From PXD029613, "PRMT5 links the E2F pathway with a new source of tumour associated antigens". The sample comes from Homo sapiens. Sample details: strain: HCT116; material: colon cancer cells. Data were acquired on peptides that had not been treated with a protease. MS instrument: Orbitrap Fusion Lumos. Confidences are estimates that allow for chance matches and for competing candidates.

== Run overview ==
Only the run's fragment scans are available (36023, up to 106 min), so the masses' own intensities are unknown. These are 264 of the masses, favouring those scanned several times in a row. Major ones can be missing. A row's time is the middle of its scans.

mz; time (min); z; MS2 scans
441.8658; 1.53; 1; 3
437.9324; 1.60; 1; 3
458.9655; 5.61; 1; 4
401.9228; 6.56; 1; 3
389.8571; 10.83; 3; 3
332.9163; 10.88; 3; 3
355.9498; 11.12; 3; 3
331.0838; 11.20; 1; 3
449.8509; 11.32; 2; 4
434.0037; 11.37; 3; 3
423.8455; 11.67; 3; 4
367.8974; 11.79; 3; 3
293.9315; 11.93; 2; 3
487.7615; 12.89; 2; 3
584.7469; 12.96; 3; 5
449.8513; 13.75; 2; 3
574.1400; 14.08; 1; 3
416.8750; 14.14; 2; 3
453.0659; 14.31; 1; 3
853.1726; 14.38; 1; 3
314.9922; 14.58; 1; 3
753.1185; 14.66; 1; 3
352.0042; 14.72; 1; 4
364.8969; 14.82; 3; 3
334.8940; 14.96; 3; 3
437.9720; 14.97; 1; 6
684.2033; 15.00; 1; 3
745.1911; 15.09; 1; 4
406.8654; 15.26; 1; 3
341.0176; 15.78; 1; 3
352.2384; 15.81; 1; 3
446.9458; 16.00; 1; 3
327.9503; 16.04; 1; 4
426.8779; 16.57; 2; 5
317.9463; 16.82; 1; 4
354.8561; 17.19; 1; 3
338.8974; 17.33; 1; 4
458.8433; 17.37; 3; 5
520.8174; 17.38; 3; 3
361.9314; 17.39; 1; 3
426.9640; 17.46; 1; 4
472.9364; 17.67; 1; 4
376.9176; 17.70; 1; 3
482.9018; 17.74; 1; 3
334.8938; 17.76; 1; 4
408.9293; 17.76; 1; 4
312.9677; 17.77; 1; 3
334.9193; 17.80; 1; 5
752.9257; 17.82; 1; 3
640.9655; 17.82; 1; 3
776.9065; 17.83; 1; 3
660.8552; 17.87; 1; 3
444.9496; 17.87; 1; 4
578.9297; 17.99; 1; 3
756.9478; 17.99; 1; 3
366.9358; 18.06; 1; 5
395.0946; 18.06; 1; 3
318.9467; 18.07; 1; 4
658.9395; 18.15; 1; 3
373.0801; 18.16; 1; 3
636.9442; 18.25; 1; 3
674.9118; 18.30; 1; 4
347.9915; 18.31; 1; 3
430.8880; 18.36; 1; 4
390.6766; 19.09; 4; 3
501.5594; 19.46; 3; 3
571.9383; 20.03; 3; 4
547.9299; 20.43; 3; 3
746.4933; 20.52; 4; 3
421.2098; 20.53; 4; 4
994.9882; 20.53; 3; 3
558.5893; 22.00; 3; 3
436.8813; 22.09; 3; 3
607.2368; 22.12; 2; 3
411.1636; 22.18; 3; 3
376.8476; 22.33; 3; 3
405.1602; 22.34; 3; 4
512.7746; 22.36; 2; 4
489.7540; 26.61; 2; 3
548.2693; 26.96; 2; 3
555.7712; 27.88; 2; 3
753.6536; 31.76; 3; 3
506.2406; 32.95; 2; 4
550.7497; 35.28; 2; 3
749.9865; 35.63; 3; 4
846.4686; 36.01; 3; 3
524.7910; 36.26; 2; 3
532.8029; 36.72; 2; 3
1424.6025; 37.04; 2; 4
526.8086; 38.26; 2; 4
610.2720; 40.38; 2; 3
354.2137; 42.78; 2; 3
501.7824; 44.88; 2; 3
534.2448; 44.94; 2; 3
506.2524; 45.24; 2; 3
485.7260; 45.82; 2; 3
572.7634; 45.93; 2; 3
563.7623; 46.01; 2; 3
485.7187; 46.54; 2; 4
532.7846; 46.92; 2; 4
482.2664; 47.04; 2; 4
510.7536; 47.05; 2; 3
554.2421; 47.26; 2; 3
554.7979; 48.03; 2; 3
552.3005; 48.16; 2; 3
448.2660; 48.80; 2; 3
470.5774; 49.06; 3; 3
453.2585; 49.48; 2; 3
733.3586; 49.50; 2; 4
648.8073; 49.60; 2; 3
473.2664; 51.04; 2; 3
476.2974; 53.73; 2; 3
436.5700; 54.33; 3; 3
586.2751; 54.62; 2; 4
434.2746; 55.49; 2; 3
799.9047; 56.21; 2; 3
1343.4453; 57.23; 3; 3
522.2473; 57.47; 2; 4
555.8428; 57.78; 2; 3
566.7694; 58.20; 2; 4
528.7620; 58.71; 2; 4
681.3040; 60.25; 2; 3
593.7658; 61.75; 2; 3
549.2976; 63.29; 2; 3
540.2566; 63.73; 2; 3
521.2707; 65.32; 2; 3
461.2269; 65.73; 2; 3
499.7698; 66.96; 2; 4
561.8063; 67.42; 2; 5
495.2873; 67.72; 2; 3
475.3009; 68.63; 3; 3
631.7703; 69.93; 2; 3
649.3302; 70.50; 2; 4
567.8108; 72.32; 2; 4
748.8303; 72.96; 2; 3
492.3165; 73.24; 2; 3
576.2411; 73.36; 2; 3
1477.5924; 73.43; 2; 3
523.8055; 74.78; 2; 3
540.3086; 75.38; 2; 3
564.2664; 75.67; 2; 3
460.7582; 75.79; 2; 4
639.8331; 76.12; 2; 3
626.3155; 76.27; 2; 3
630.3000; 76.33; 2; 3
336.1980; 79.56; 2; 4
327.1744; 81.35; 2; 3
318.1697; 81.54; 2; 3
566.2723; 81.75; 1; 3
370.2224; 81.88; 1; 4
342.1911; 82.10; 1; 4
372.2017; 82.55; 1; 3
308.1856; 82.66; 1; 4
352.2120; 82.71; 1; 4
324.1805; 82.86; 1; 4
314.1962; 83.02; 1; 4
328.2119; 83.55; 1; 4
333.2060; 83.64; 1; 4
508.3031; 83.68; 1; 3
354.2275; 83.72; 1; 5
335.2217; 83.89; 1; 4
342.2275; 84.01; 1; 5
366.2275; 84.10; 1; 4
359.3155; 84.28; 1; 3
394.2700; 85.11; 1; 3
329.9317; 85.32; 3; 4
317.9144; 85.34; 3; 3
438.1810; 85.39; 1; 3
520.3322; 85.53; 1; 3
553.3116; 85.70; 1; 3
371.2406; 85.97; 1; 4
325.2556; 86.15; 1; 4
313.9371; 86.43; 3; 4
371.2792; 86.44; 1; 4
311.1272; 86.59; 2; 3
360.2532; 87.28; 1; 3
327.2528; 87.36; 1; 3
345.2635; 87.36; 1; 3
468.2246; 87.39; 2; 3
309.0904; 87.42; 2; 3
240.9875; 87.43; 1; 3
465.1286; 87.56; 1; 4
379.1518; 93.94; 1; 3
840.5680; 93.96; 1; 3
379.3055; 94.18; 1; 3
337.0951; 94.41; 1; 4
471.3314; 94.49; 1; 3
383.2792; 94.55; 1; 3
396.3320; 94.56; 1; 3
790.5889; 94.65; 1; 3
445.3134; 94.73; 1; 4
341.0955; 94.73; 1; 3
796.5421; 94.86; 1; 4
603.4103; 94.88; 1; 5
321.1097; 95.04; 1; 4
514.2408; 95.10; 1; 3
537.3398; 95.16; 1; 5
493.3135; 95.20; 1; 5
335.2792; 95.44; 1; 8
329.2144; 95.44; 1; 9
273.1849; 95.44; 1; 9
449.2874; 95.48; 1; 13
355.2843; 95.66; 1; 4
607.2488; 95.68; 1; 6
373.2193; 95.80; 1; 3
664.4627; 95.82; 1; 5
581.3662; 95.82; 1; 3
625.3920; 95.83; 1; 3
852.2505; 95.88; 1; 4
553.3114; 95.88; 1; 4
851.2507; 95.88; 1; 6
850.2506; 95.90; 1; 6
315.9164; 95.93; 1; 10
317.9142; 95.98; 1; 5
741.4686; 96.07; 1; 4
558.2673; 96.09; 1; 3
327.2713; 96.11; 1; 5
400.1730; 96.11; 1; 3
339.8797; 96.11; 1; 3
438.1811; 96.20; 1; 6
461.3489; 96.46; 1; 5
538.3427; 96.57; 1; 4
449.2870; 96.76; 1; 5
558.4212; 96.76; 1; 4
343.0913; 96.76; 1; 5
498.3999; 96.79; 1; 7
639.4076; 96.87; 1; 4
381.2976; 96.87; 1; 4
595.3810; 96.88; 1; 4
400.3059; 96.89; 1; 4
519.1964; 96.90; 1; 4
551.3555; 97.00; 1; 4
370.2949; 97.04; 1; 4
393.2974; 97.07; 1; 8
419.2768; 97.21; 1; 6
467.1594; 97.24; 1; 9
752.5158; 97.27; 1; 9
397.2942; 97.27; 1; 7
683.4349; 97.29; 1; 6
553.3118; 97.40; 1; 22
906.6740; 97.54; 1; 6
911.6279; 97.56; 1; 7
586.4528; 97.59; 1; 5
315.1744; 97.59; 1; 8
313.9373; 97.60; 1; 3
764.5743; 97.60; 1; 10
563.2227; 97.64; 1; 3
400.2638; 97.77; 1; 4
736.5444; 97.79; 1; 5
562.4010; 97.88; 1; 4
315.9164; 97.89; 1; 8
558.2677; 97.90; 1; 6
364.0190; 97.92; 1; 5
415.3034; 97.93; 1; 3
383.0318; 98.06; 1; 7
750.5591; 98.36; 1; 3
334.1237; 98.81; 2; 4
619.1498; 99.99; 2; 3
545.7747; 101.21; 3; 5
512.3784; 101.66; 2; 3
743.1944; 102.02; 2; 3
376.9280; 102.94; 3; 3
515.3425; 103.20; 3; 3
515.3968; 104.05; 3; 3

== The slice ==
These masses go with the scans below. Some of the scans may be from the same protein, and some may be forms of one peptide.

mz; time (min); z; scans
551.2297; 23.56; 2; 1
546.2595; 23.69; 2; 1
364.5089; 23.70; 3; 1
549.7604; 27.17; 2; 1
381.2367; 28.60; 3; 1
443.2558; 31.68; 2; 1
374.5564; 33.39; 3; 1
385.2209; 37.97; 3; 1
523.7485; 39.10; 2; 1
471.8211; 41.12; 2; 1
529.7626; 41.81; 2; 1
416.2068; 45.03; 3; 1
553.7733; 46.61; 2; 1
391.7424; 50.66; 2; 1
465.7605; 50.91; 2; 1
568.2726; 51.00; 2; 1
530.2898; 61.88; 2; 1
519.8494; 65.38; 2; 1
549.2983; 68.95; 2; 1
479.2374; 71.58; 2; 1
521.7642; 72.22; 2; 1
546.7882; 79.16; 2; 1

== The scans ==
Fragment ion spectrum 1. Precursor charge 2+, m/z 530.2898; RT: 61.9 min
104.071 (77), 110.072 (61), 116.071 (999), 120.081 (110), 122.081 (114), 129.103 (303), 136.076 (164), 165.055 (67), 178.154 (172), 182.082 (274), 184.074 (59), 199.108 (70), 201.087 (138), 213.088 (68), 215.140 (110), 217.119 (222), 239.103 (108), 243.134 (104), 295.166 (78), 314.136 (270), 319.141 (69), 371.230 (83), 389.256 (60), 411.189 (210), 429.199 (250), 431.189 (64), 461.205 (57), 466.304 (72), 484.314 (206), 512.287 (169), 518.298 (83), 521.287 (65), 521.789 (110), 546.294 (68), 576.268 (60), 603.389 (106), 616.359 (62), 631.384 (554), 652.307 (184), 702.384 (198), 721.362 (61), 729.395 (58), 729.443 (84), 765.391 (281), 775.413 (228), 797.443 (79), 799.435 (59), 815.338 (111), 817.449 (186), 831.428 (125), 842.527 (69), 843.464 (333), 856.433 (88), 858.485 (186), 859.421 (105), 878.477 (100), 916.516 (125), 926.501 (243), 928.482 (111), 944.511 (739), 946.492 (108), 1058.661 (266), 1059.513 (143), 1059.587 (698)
Annotation: 116.071 [y1] | 120.081 [immonium F] | 199.108 [y2-H2O] | 213.088 [internal PD] | 215.140 [a2] | 217.119 [y2] | 243.134 [b2] | 314.136 [y3-H2O] | 371.230 [b3] | 389.256 [internal KLF] | 411.189 [y4-H2O] | 429.199 [y4] | 461.205 [internal FPDT] | 466.304 [b4-H2O] | 484.314 [b4] | 518.298 [internal EKLF] | 521.287 [precursor-H2O 2+] | 576.268 [y5] | 603.389 [a5] | 631.384 [b5] | 799.435 [y7-H2O] | 817.449 [y7] | 843.464 [b7] | 916.516 [a8] | 926.501 [b8-H2O] | 928.482 [y8-H2O] | 944.511 [b8] | 946.492 [y8]
Ranked matches:
* LEKLFPDTP, probability 99%
From: Interleukin enhancer-binding factor 3 (ILF3, Q12906)

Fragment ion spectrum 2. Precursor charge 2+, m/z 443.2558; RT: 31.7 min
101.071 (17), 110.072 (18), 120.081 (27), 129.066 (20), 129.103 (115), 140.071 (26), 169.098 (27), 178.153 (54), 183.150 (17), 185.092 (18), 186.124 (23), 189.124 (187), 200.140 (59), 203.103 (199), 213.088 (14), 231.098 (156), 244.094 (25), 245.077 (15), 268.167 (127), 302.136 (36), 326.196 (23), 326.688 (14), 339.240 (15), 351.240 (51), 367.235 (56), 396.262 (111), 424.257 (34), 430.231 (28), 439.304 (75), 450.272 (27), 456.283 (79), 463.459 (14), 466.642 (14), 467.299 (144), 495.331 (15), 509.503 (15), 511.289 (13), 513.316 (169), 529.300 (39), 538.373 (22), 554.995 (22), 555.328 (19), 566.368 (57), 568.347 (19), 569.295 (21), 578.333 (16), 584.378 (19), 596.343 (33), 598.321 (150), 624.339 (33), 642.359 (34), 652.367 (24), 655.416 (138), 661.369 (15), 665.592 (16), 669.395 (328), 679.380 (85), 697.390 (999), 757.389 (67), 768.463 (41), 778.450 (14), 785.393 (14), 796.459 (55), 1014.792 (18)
Annotation: 169.098 [internal PA] | 189.124 [y2] | 200.140 [internal AK] | 203.103 [a2] | 213.088 [b2-H2O] | 231.098 [b2] | 268.167 [internal PAV] | 302.136 [b3] | 367.235 [internal PAVV] | 396.262 [internal KPAV] | 430.231 [b4] | 456.283 [y5] | 584.378 [y6] | 598.321 [b6] | 655.416 [y7] | 669.395 [a7] | 679.380 [b7-H2O] | 697.390 [b7] | 768.463 [a8] | 778.450 [b8-H2O] | 796.459 [b8]
Ranked matches:
* TEAKPAVVA, probability 99%
From: Interleukin enhancer-binding factor 3 (ILF3, Q12906)

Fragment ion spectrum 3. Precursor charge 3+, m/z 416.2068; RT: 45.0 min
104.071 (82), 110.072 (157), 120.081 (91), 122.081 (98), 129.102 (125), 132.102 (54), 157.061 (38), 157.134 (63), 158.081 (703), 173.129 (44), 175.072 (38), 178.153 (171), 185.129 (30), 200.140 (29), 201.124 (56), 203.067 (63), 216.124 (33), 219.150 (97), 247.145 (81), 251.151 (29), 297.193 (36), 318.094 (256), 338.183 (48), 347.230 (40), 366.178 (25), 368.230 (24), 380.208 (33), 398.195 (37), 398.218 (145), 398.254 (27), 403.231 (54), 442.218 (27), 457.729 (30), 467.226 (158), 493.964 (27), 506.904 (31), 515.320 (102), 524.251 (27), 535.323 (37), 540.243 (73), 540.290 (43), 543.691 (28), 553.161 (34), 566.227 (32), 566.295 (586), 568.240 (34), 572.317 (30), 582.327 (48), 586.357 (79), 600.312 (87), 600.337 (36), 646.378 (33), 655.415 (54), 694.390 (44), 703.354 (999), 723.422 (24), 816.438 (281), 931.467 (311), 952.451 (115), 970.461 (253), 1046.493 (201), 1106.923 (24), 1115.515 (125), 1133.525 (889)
Annotation: 110.072 [immonium H] | 173.129 [a2] | 175.072 [internal SD-CO] | 201.124 [b2] | 203.067 [internal SD] | 251.151 [internal LH] | 318.094 [internal SDD] | 338.183 [y2] | 366.178 [internal DLH] | 467.226 [y3] | 566.295 [y4] | 703.354 [y5] | 816.438 [y6] | 931.467 [y7] | 1046.493 [y8] | 1115.515 [y9-H2O] | 1133.525 [y9]
Ranked matches:
* LSDDLHVERY, probability 99%
From: Large ribosomal subunit protein mL55 (MRPL55, Q7Z7F7)

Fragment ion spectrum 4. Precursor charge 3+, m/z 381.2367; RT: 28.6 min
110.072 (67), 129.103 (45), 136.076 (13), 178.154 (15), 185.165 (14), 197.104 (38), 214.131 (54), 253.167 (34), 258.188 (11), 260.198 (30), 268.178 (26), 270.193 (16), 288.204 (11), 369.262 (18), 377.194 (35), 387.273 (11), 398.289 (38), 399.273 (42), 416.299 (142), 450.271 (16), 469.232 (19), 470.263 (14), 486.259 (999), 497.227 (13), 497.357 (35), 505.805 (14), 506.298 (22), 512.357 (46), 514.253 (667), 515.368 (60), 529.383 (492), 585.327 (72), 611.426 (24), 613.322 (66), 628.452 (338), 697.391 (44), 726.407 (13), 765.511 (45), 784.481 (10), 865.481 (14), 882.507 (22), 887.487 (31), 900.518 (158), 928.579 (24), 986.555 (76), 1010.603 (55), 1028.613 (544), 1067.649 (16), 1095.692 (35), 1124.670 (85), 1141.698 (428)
Annotation: 110.072 [immonium H] | 136.076 [immonium Y] | 197.104 [b2-NH3] | 214.131 [b2] | 260.198 [y2] | 270.193 [internal IR] | 369.262 [internal VIR] | 377.194 [b3] | 398.289 [y3-H2O] | 399.273 [y3-NH3] | 416.299 [y3] | 486.259 [a4] | 497.227 [b4-NH3] | 497.357 [internal VIRK] | 505.805 [b8 2+] | 512.357 [y4-NH3] | 514.253 [b4] | 529.383 [y4] | 585.327 [a5] | 611.426 [y5-NH3] | 613.322 [b5] | 628.452 [y5] | 726.407 [b6] | 765.511 [y6] | 865.481 [b7-NH3] | 882.507 [b7] | 928.579 [y7] | 1010.603 [b8] | 1067.649 [y8-NH3] | 1141.698 [precursor]
Ranked matches:
* GRYHVIRKL, probability 99%
From: SRSF protein kinase 1 (SRPK1, Q96SB4) (or a close relative)

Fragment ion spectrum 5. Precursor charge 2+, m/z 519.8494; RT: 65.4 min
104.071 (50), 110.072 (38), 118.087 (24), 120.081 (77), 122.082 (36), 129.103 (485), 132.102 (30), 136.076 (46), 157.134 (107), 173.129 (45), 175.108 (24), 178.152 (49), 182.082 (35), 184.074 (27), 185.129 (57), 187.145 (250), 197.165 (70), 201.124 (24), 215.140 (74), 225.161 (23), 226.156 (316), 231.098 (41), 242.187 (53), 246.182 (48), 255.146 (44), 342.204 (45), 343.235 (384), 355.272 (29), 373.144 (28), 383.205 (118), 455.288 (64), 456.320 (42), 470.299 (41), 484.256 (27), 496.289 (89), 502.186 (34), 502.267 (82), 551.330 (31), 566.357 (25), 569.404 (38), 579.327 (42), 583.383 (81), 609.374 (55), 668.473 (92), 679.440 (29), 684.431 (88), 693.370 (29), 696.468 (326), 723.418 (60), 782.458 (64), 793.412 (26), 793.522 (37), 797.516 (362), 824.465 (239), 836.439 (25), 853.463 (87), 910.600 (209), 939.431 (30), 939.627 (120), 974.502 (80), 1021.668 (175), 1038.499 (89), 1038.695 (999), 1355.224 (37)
Annotation: 118.087 [y1] | 225.161 [b2-NH3] | 242.187 [b2] | 246.182 [y2] | 342.204 [internal IID] | 343.235 [y3] | 355.272 [b3] | 455.288 [internal IIDL] | 456.320 [y4] | 470.299 [b4] | 566.357 [b5-NH3] | 569.404 [y5] | 583.383 [b5] | 668.473 [a6] | 679.440 [b6-NH3] | 684.431 [y6] | 696.468 [b6] | 793.522 [b7] | 797.516 [y7] | 910.600 [y8] | 1038.695 [precursor]
Ranked matches:
* KIIDLLPKV, probability 99%
From: Inhibitor of nuclear factor kappa-B kinase subunit alpha (CHUK, O15111)
Probable second peptide in the scan: TLTNIIHNL (2+), giving 132.102 [y1] | 215.140 [b2] | 383.205 [y3] | 496.289 [y4] | 609.374 [y5] | 723.418 [y6] | 824.465 [y7]

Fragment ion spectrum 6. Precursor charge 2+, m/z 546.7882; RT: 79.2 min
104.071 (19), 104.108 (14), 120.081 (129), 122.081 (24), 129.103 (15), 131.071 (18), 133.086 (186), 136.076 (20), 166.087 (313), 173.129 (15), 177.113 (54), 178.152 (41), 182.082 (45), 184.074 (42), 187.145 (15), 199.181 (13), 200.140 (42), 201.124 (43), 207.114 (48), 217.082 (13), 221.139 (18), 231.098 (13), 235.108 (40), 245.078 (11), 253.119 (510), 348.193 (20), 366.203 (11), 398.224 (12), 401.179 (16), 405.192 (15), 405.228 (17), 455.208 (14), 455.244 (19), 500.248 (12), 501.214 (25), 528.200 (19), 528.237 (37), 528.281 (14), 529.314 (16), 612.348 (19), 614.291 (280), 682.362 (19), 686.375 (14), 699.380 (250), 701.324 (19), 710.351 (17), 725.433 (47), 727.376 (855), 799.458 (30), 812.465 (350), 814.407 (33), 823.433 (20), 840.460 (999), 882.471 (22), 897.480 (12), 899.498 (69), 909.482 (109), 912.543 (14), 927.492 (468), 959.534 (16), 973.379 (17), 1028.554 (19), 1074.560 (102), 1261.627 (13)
Annotation: 120.081 [immonium F] | 166.087 [y1] | 173.129 [internal LS-CO] | 201.124 [internal LS] | 217.082 [a2] | 235.108 [y2-H2O] | 245.078 [b2] | 253.119 [y2] | 348.193 [y3-H2O] | 366.203 [y3] | 401.179 [b3] | 455.244 [b8-H2O 2+] | 500.248 [b4] | 614.291 [b5] | 699.380 [a6] | 710.351 [b6-NH3] | 727.376 [b6] | 812.465 [a7] | 823.433 [b7-NH3] | 840.460 [b7] | 899.498 [a8] | 909.482 [b8-H2O] | 927.492 [b8] | 959.534 [y8-H2O]
Ranked matches:
* DERVNLLSF, probability 99%
From: Alpha-aminoadipic semialdehyde dehydrogenase (ALDH7A1, P49419)

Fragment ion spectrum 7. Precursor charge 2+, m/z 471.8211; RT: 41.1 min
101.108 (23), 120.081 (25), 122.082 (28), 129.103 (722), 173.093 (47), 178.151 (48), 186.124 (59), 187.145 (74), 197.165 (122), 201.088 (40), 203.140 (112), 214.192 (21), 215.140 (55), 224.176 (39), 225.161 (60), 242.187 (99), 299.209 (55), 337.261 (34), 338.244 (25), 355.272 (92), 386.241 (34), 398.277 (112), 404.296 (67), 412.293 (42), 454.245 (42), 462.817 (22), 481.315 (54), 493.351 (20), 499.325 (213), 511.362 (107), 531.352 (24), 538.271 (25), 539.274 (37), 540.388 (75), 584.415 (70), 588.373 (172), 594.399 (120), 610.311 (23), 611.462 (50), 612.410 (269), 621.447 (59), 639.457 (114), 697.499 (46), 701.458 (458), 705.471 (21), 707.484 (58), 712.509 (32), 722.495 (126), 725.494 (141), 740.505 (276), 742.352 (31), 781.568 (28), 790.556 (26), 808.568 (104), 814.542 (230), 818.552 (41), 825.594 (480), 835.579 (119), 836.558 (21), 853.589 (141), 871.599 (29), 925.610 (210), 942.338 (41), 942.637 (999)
Annotation: 101.108 [a1] | 203.140 [y2] | 214.192 [a2] | 224.176 [b2-H2O] | 225.161 [b2-NH3] | 242.187 [b2] | 299.209 [internal LGK] | 337.261 [b3-H2O] | 338.244 [b3-NH3] | 355.272 [b3] | 386.241 [internal GKVT] | 398.277 [internal LGKV] | 412.293 [b4] | 462.817 [precursor-H2O 2+] | 531.352 [y5] | 540.388 [b5] | 588.373 [y6] | 611.462 [a6] | 621.447 [b6-H2O] | 639.457 [b6] | 701.458 [y7] | 712.509 [a7] | 722.495 [b7-H2O] | 740.505 [b7] | 814.542 [y8] | 825.594 [a8] | 835.579 [b8-H2O] | 836.558 [b8-NH3] | 853.589 [b8] | 942.637 [precursor]
Ranked matches:
* KLLGKVTIA, probability 99%
From: Histone H2A type 1-D (H2AC7, P20671) (or a close relative)

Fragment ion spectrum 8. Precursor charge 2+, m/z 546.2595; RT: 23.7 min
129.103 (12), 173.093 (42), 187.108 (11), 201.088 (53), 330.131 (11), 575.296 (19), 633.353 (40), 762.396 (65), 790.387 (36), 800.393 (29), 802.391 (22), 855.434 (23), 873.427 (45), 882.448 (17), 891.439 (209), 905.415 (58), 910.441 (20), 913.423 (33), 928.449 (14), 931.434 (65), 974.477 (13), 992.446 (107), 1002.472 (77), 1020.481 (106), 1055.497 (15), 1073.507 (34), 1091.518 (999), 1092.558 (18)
Annotation: 187.108 [b2] | 575.296 [y5] | 790.387 [y7] | 882.448 [a9] | 905.415 [y8] | 910.441 [b9] | 992.446 [y9] | 1091.518 [precursor]
Ranked matches:
* VSDSQGKAHY, probability 90%
From: Oxysterol-binding protein 2 (OSBP2, Q969R2)

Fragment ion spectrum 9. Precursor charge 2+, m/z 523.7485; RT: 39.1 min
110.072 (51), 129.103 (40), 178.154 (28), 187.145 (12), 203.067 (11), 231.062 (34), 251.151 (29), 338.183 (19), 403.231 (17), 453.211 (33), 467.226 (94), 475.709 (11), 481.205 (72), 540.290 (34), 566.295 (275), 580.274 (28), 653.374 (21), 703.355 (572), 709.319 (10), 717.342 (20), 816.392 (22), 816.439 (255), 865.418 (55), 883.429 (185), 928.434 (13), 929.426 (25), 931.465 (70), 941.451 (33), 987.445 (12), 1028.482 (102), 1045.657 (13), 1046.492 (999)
Against scan 3, the neutral mass is about 200.12 Da lighter. The peaks in common include that scan's y2, y3, y4, y5, y6 and y7.
Annotation: 110.072 [immonium H] | 203.067 [a2] | 231.062 [b2] | 251.151 [internal LH] | 338.183 [y2] | 453.211 [a4] | 467.226 [y3] | 481.205 [b4] | 566.295 [y4] | 580.274 [b5] | 703.355 [y5] | 709.319 [b6] | 816.439 [y6] | 865.418 [b7] | 931.465 [y7] | 1046.492 [precursor]
Ranked matches:
* DDLHVERY, probability 99%
From: Large ribosomal subunit protein mL55 (MRPL55, Q7Z7F7)

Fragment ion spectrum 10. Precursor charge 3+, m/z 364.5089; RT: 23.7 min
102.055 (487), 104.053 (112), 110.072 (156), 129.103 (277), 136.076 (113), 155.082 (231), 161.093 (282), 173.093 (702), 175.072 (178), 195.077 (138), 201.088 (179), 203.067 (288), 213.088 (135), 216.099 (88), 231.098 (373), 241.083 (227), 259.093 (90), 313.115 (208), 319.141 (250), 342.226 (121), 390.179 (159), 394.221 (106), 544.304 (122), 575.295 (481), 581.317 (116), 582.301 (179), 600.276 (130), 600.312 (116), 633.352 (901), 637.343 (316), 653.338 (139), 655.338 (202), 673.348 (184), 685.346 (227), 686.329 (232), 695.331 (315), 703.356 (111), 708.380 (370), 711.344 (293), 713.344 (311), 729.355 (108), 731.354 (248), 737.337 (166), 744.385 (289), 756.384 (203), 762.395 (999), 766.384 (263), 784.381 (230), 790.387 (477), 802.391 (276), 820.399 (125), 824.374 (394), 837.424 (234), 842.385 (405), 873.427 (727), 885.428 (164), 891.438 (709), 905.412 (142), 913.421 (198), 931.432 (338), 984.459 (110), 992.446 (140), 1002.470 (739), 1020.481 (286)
The same neutral mass as scan 8, at another charge and at about the same time. Recurring here: that scan's y5, y7, y8 and y9.
Annotation: 110.072 [immonium H] | 136.076 [immonium Y] | 319.141 [y2] | 390.179 [y3] | 575.295 [y5] | 686.329 [y6-NH3] | 703.356 [y6] | 790.387 [y7] | 905.412 [y8] | 992.446 [y9]
Ranked matches:
* VSDSQGKAHY, probability 90%
From: Oxysterol-binding protein 2 (OSBP2, Q969R2)

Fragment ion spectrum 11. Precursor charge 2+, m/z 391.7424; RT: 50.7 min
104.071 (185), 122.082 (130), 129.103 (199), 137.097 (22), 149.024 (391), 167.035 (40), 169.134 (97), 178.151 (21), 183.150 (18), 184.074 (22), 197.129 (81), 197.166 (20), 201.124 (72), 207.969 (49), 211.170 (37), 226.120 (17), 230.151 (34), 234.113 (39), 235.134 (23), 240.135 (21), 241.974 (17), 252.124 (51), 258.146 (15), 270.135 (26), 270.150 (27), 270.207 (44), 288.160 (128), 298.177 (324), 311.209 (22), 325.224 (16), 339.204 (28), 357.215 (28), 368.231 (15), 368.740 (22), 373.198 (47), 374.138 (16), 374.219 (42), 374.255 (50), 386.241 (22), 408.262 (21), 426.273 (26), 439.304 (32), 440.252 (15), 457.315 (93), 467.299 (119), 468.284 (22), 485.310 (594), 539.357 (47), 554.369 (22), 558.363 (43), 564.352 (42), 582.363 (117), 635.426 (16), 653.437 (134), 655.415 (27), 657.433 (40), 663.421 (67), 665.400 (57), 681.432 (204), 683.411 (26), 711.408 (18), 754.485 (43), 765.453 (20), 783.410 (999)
Annotation: none made
Ranked matches: no peptide assigned

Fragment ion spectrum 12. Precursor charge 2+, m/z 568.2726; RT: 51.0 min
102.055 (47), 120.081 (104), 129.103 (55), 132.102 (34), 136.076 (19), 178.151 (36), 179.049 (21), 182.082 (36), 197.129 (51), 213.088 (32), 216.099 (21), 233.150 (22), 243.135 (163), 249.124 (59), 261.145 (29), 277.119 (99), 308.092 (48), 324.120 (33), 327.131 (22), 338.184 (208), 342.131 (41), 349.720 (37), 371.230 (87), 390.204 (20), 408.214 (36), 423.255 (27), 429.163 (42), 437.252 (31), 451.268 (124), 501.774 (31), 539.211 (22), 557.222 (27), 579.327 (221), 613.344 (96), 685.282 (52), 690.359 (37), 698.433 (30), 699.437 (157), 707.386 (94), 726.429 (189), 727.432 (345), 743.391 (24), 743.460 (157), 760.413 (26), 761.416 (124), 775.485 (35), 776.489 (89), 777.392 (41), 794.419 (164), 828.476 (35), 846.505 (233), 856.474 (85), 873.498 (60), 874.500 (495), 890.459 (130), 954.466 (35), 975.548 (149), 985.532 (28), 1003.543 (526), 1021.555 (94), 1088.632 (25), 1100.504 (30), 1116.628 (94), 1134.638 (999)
Annotation: 102.055 [immonium E] | 136.076 [immonium Y] | 182.082 [y1] | 213.088 [b2] | 324.120 [b3-H2O] | 338.184 [y2] | 342.131 [b3] | 429.163 [b4] | 451.268 [y3] | 539.211 [b5-H2O] | 557.222 [b5] | 579.327 [y4] | 685.282 [b6] | 690.359 [y5-NH3] | 707.386 [y5] | 777.392 [y6-NH3] | 794.419 [y6] | 954.466 [b8]
Ranked matches:
* [Gln->pyro-Glu]-QTESQQIRY, probability 99%
From: Polyamine-transporting ATPase 13A3 (ATP13A3, Q9H7F0)
Probable second peptide in the scan: KRQEAIFEL (2+), giving 132.102 [y1] | 261.145 [y2] | 408.214 [y3] | 613.344 [b5] | 726.429 [b6] | 873.498 [b7]

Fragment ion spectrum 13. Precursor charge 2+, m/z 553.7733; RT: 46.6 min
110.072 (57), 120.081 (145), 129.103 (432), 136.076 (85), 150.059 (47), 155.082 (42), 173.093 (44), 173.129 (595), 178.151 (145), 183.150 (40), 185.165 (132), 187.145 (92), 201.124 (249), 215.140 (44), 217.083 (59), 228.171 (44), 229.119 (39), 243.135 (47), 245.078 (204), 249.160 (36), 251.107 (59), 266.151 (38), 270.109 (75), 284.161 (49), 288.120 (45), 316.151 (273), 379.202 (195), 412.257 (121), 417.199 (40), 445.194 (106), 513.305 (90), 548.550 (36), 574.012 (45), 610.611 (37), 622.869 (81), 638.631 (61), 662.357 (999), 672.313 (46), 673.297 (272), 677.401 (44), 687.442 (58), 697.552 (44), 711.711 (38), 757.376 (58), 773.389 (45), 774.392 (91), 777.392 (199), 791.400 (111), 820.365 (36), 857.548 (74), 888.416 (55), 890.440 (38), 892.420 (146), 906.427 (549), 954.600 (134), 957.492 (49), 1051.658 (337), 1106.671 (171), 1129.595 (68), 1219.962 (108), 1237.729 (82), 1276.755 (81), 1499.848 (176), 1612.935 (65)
Annotation: 150.059 [y1] | 173.129 [a2] | 201.124 [b2] | 217.083 [internal DE-CO] | 228.171 [internal VK] | 229.119 [internal LD] | 245.078 [internal DE] | 251.107 [y2] | 266.151 [internal PSV-H2O] | 284.161 [internal PSV] | 316.151 [b3] | 379.202 [y3] | 412.257 [internal PSVK] | 417.199 [a4] | 445.194 [b4] | 513.305 [internal PSVKT] | 662.357 [y6] | 773.389 [y7-H2O] | 791.400 [y7] | 888.416 [y8-H2O] | 906.427 [y8] | 957.492 [b9]
Ranked matches:
* SLDEPSVKTM, probability 99%
From: Solute carrier family 38 member 10 (SLC38A10, Q9HBR0)

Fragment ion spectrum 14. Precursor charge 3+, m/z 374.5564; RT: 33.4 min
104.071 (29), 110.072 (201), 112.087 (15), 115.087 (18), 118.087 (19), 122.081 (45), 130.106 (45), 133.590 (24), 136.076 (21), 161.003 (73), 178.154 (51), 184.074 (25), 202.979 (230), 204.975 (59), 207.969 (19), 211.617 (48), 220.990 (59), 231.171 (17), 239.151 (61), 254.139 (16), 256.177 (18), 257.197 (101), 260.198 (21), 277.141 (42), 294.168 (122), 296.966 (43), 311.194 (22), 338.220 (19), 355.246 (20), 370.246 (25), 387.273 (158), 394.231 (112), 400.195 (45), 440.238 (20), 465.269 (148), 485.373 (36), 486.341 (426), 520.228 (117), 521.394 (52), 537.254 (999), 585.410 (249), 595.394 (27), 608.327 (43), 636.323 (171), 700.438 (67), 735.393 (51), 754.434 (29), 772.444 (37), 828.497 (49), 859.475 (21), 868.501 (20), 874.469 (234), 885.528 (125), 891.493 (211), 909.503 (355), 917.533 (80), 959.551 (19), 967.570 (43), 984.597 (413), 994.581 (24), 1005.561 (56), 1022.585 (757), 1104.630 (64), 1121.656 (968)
Annotation: 110.072 [immonium H] | 112.087 [immonium R-NH3] | 118.087 [y1] | 211.617 [b3 2+] | 231.171 [y2] | 256.177 [internal VR] | 277.141 [b2-NH3] | 294.168 [b2] | 355.246 [internal VVR] | 370.246 [y3-NH3] | 387.273 [y3] | 394.231 [a3] | 400.195 [internal RQD] | 486.341 [y4] | 520.228 [b4-NH3] | 537.254 [b4] | 585.410 [y5] | 608.327 [a5] | 636.323 [b5] | 700.438 [y6] | 735.393 [b6] | 828.497 [y7] | 874.469 [b7-NH3] | 891.493 [b7] | 967.570 [y8-NH3] | 984.597 [y8] | 1121.656 [precursor]
Ranked matches:
* HRQDVVRIV, probability 99%
From: [Pyruvate dehydrogenase [acetyl-transferring]]-phosphatase 1, mitochondrial (PDP1, Q9P0J1)

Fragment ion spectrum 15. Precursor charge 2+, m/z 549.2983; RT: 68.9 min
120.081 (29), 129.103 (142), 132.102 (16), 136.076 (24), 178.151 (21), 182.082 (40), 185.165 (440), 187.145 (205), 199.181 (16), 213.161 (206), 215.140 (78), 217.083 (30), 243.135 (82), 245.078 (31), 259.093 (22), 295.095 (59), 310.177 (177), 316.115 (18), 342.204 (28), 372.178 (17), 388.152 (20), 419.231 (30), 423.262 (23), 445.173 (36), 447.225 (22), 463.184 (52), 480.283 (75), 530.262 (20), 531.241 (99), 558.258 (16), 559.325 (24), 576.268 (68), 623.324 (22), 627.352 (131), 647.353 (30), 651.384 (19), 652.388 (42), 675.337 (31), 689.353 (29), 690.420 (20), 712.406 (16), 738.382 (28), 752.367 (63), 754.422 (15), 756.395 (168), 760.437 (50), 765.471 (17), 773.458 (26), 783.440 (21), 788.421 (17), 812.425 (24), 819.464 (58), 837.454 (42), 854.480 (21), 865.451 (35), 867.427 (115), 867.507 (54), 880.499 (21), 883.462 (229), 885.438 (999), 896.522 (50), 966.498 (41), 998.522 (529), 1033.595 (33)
Annotation: 120.081 [immonium F] | 136.076 [immonium Y] | 182.082 [y1] | 185.165 [a2] | 213.161 [b2] | 215.140 [internal LE-CO] | 243.135 [internal LE] | 259.093 [internal EE] | 310.177 [y2] | 342.204 [b3] | 372.178 [internal LEE] | 423.262 [y3] | 447.225 [internal EFGI] | 463.184 [internal EEFG] | 480.283 [y4] | 627.352 [y5] | 675.337 [b6] | 738.382 [y6-H2O] | 756.395 [y6] | 788.421 [b7] | 867.427 [y7-H2O] | 885.438 [y7] | 998.522 [y8]
Ranked matches:
* VLEEFGIKY, probability 99%
From: Dual specificity protein phosphatase 6 (DUSP6, Q16828)

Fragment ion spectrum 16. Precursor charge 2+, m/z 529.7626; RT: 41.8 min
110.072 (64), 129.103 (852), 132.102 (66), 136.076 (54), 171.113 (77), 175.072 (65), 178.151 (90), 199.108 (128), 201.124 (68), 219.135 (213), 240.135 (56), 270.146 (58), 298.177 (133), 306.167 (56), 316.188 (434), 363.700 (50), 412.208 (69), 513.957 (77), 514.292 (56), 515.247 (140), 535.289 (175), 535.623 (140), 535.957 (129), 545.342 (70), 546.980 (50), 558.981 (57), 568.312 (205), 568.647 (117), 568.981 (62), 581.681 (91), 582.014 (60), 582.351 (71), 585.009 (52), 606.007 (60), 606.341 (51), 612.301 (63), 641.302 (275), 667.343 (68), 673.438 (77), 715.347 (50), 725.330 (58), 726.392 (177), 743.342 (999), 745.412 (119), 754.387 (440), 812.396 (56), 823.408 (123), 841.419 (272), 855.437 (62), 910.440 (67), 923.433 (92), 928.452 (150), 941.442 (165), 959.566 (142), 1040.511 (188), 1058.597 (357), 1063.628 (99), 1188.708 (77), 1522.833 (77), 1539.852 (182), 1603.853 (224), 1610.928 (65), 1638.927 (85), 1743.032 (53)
Annotation: 201.124 [y2-H2O] | 219.135 [y2] | 240.135 [b2-H2O] | 298.177 [y3-H2O] | 316.188 [y3] | 515.247 [b4] | 612.301 [b5] | 715.347 [a6] | 725.330 [b6-H2O] | 743.342 [b6] | 923.433 [b8-H2O] | 941.442 [b8]
Ranked matches:
* KEQEPMPTV, probability 99%
From: Jupiter microtubule associated homolog 2 (JPT2, Q9H910)

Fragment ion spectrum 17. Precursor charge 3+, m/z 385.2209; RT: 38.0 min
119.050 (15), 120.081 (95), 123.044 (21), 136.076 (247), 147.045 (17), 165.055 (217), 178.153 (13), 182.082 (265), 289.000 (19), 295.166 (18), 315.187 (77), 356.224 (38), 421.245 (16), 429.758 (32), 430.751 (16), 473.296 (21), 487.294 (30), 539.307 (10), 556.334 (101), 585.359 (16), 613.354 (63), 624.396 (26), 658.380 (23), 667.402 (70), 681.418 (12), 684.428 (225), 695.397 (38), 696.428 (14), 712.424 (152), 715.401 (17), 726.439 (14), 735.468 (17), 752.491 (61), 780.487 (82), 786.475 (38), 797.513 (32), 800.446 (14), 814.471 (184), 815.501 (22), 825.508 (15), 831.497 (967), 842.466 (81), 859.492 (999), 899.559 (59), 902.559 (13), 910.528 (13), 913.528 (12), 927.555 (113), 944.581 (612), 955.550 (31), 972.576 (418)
Annotation: 120.081 [immonium F] | 136.076 [immonium Y] | 182.082 [y1] | 295.166 [y2] | 421.245 [b7-H2O 2+] | 539.307 [b4-NH3] | 556.334 [b4] | 585.359 [a5] | 613.354 [b5] | 684.428 [a6] | 695.397 [b6-NH3] | 712.424 [b6] | 831.497 [a7] | 842.466 [b7-NH3] | 859.492 [b7] | 944.581 [a8] | 955.550 [b8-NH3] | 972.576 [b8]
Ranked matches:
* RRKDGVFLY, probability 99%
From: Large ribosomal subunit protein uL14 (RPL23, P62829)

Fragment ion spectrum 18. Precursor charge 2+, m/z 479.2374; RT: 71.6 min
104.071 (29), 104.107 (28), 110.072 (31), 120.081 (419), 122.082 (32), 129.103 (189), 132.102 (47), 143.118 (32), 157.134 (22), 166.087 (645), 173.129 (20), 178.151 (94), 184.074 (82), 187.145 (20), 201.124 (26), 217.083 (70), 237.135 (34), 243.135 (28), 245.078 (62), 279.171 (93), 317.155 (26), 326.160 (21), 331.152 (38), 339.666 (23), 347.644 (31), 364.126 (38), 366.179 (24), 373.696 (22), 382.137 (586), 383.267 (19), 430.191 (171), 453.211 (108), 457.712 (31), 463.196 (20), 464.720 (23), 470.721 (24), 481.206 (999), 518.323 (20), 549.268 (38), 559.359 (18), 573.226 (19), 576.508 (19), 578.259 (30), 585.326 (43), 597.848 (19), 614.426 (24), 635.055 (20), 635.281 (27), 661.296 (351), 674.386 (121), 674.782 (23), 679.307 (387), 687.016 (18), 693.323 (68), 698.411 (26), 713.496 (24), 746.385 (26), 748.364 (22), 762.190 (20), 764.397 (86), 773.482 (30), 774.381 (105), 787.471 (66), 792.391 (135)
Annotation: 110.072 [immonium H] | 120.081 [immonium F] | 166.087 [y1] | 217.083 [a2] | 237.135 [internal HV] | 245.078 [b2] | 279.171 [y2] | 331.152 [b6-H2O 2+] | 364.126 [b3-H2O] | 366.179 [internal EHV] | 382.137 [b3] | 453.211 [a4] | 463.196 [b4-H2O] | 470.721 [precursor-NH3 2+] | 481.206 [b4] | 578.259 [b5] | 661.296 [b6-H2O] | 679.307 [b6] | 764.397 [a7] | 774.381 [b7-H2O] | 792.391 [b7]
Ranked matches:
* DEHVPTLF, probability 99%
From: 5'-AMP-activated protein kinase catalytic subunit alpha-2 (PRKAA2, P54646)

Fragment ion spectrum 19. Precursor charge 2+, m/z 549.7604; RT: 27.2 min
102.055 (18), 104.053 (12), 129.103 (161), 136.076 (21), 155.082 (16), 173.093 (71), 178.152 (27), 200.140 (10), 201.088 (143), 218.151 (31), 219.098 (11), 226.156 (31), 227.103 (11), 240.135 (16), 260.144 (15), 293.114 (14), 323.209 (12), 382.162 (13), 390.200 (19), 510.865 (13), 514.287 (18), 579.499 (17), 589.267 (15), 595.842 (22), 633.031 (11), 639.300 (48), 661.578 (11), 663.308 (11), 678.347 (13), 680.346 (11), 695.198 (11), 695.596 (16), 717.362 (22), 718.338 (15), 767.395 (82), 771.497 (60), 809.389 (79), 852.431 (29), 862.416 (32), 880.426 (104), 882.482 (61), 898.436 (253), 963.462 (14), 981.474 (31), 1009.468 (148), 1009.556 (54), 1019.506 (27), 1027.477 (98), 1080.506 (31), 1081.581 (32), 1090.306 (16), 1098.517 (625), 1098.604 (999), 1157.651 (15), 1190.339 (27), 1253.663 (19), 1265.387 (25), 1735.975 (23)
Annotation: 102.055 [immonium E] | 104.053 [immonium M] | 136.076 [immonium Y] | 173.093 [a2] | 201.088 [b2] | 219.098 [y2] | 382.162 [y3] | 589.267 [b5] | 639.300 [y5] | 717.362 [b6] | 767.395 [y6] | 852.431 [a7] | 862.416 [b7-H2O] | 880.426 [b7] | 898.436 [y7] | 981.474 [a8] | 1009.468 [b8] | 1027.477 [y8] | 1098.517 [precursor]
Ranked matches:
* AEMKEKYEA, probability 99%
From: c-Myc-binding protein (MYCBP, Q99417)

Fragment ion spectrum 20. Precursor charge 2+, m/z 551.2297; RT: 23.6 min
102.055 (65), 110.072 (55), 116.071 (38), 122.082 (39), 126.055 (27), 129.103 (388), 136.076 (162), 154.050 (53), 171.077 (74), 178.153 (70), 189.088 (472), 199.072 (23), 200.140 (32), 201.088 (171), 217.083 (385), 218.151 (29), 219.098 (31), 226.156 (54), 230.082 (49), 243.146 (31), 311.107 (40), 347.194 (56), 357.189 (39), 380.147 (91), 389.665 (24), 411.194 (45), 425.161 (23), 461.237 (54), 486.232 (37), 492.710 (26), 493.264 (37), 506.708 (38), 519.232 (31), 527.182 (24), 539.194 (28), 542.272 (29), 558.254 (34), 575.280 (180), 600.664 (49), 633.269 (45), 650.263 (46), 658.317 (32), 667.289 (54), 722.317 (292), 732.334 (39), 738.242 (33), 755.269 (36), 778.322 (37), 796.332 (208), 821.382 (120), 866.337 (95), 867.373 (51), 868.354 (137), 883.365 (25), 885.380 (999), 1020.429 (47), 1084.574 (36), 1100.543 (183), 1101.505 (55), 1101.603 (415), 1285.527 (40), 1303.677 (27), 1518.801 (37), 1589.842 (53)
Annotation: 102.055 [immonium E] | 136.076 [immonium Y] | 189.088 [a2] | 199.072 [b2-H2O] | 201.088 [y2-H2O] | 217.083 [b2] | 219.098 [y2] | 243.146 [internal NK] | 311.107 [internal YM[Oxidation]] | 347.194 [y3] | 357.189 [internal NNK] | 380.147 [b3] | 461.237 [y4] | 486.232 [internal NNKE] | 506.708 [b8 2+] | 519.232 [precursor-CH4SO 2+] | 527.182 [b4] | 539.194 [internal YM[Oxidation]NN] | 558.254 [y5-NH3] | 575.280 [y5] | 658.317 [y6-CH4SO] | 722.317 [y6] | 738.242 [b6-NH3] | 755.269 [b6] | 821.382 [y7-CH4SO] | 866.337 [b7-NH3] | 867.373 [y7-H2O] | 868.354 [y7-NH3] | 883.365 [b7] | 885.380 [y7]
Ranked matches:
* SEYM[Oxidation]NNKEA, probability 99%
From: Protein Red (IK, Q13123)

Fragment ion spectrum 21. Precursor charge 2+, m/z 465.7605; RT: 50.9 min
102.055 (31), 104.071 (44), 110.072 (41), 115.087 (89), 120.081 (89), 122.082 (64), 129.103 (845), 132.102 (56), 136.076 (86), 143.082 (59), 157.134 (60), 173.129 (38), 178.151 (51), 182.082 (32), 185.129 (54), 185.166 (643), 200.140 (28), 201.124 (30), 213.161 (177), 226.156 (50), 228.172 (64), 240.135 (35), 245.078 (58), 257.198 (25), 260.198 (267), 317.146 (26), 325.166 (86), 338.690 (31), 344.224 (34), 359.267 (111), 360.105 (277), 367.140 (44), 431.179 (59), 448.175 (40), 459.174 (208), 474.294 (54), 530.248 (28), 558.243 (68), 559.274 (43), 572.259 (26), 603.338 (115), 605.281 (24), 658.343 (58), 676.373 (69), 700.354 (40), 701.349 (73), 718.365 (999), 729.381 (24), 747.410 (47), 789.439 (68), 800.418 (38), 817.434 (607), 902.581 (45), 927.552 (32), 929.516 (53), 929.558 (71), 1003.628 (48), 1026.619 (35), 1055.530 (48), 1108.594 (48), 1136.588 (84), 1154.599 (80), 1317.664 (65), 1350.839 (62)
Annotation: 102.055 [immonium E] | 132.102 [y1] | 185.166 [a2] | 213.161 [b2] | 228.172 [internal VK] | 245.078 [internal DE] | 260.198 [y2] | 359.267 [y3] | 360.105 [internal DED] | 459.174 [internal VDED] | 474.294 [y4] | 572.259 [b5] | 603.338 [y5] | 700.354 [y6-H2O] | 718.365 [y6] | 817.434 [y7]
Ranked matches:
* IVDEDVKL, probability 99%
From: Myb-related protein B (MYBL2, P10244)

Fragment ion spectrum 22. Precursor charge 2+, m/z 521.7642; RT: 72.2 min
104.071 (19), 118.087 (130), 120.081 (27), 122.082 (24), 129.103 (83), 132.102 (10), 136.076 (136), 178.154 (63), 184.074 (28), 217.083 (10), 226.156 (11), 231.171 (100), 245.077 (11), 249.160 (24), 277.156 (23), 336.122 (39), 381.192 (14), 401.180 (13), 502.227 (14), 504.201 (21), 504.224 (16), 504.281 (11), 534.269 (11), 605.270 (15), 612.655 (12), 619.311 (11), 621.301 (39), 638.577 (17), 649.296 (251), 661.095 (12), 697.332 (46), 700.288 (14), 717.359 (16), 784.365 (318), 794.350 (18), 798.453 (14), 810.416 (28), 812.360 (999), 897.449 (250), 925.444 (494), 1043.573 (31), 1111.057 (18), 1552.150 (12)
Annotation: 118.087 [y1] | 120.081 [immonium F] | 136.076 [immonium Y] | 217.083 [a2] | 231.171 [y2] | 245.077 [b2] | 249.160 [internal YL-CO] | 277.156 [internal YL] | 401.180 [b3] | 502.227 [b4] | 534.269 [internal ERTF] | 621.301 [a5] | 649.296 [b5] | 784.365 [a6] | 794.350 [b6-H2O] | 798.453 [y6] | 812.360 [b6] | 897.449 [a7] | 925.444 [b7]
Ranked matches:
* DERTFYLV, probability 99%
From: Charged multivesicular body protein 7 (CHMP7, Q8WUX9)

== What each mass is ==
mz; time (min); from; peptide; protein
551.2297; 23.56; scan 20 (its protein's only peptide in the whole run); SEYM[Oxidation]NNKEA; IK (rests on one peptide)
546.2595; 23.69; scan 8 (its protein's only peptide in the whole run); VSDSQGKAHY; OSBP2 (rests on one peptide)
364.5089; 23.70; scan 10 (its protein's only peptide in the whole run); VSDSQGKAHY; OSBP2 (rests on one peptide)
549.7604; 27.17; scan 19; AEMKEKYEA; MYCBP
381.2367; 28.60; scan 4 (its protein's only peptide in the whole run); GRYHVIRKL; SRPK1 (or a close relative) (rests on one peptide)
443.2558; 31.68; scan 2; TEAKPAVVA; ILF3
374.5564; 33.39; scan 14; HRQDVVRIV; PDP1
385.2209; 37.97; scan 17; RRKDGVFLY; RPL23
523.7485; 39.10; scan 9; DDLHVERY; MRPL55
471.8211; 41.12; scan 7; KLLGKVTIA; H2AC7 (or a close relative)
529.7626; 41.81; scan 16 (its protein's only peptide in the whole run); KEQEPMPTV; JPT2 (rests on one peptide)
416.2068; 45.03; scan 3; LSDDLHVERY; MRPL55
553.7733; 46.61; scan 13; SLDEPSVKTM; SLC38A10
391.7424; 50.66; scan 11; unassigned; -
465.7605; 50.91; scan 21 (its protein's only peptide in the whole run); IVDEDVKL; MYBL2 (rests on one peptide)
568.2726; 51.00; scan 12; [Gln->pyro-Glu]-QTESQQIRY; ATP13A3
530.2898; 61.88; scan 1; LEKLFPDTP; ILF3
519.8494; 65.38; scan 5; KIIDLLPKV; CHUK
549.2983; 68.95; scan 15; VLEEFGIKY; DUSP6
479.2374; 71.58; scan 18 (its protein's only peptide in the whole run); DEHVPTLF; PRKAA2 (rests on one peptide)
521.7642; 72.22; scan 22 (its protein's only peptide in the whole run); DERTFYLV; CHMP7 (rests on one peptide)
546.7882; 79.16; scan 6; DERVNLLSF; ALDH7A1

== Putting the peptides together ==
- Scans 1 and 2: 2 peptides of Interleukin enhancer-binding factor 3 (ILF3, Q12906). These scans cover residues 486-494 and 585-593 of its 894 residues.
- Scans 3 and 9: 2 peptides of Large ribosomal subunit protein mL55 (MRPL55, Q7Z7F7). These scans cover residues 110-119 of its 128 residues.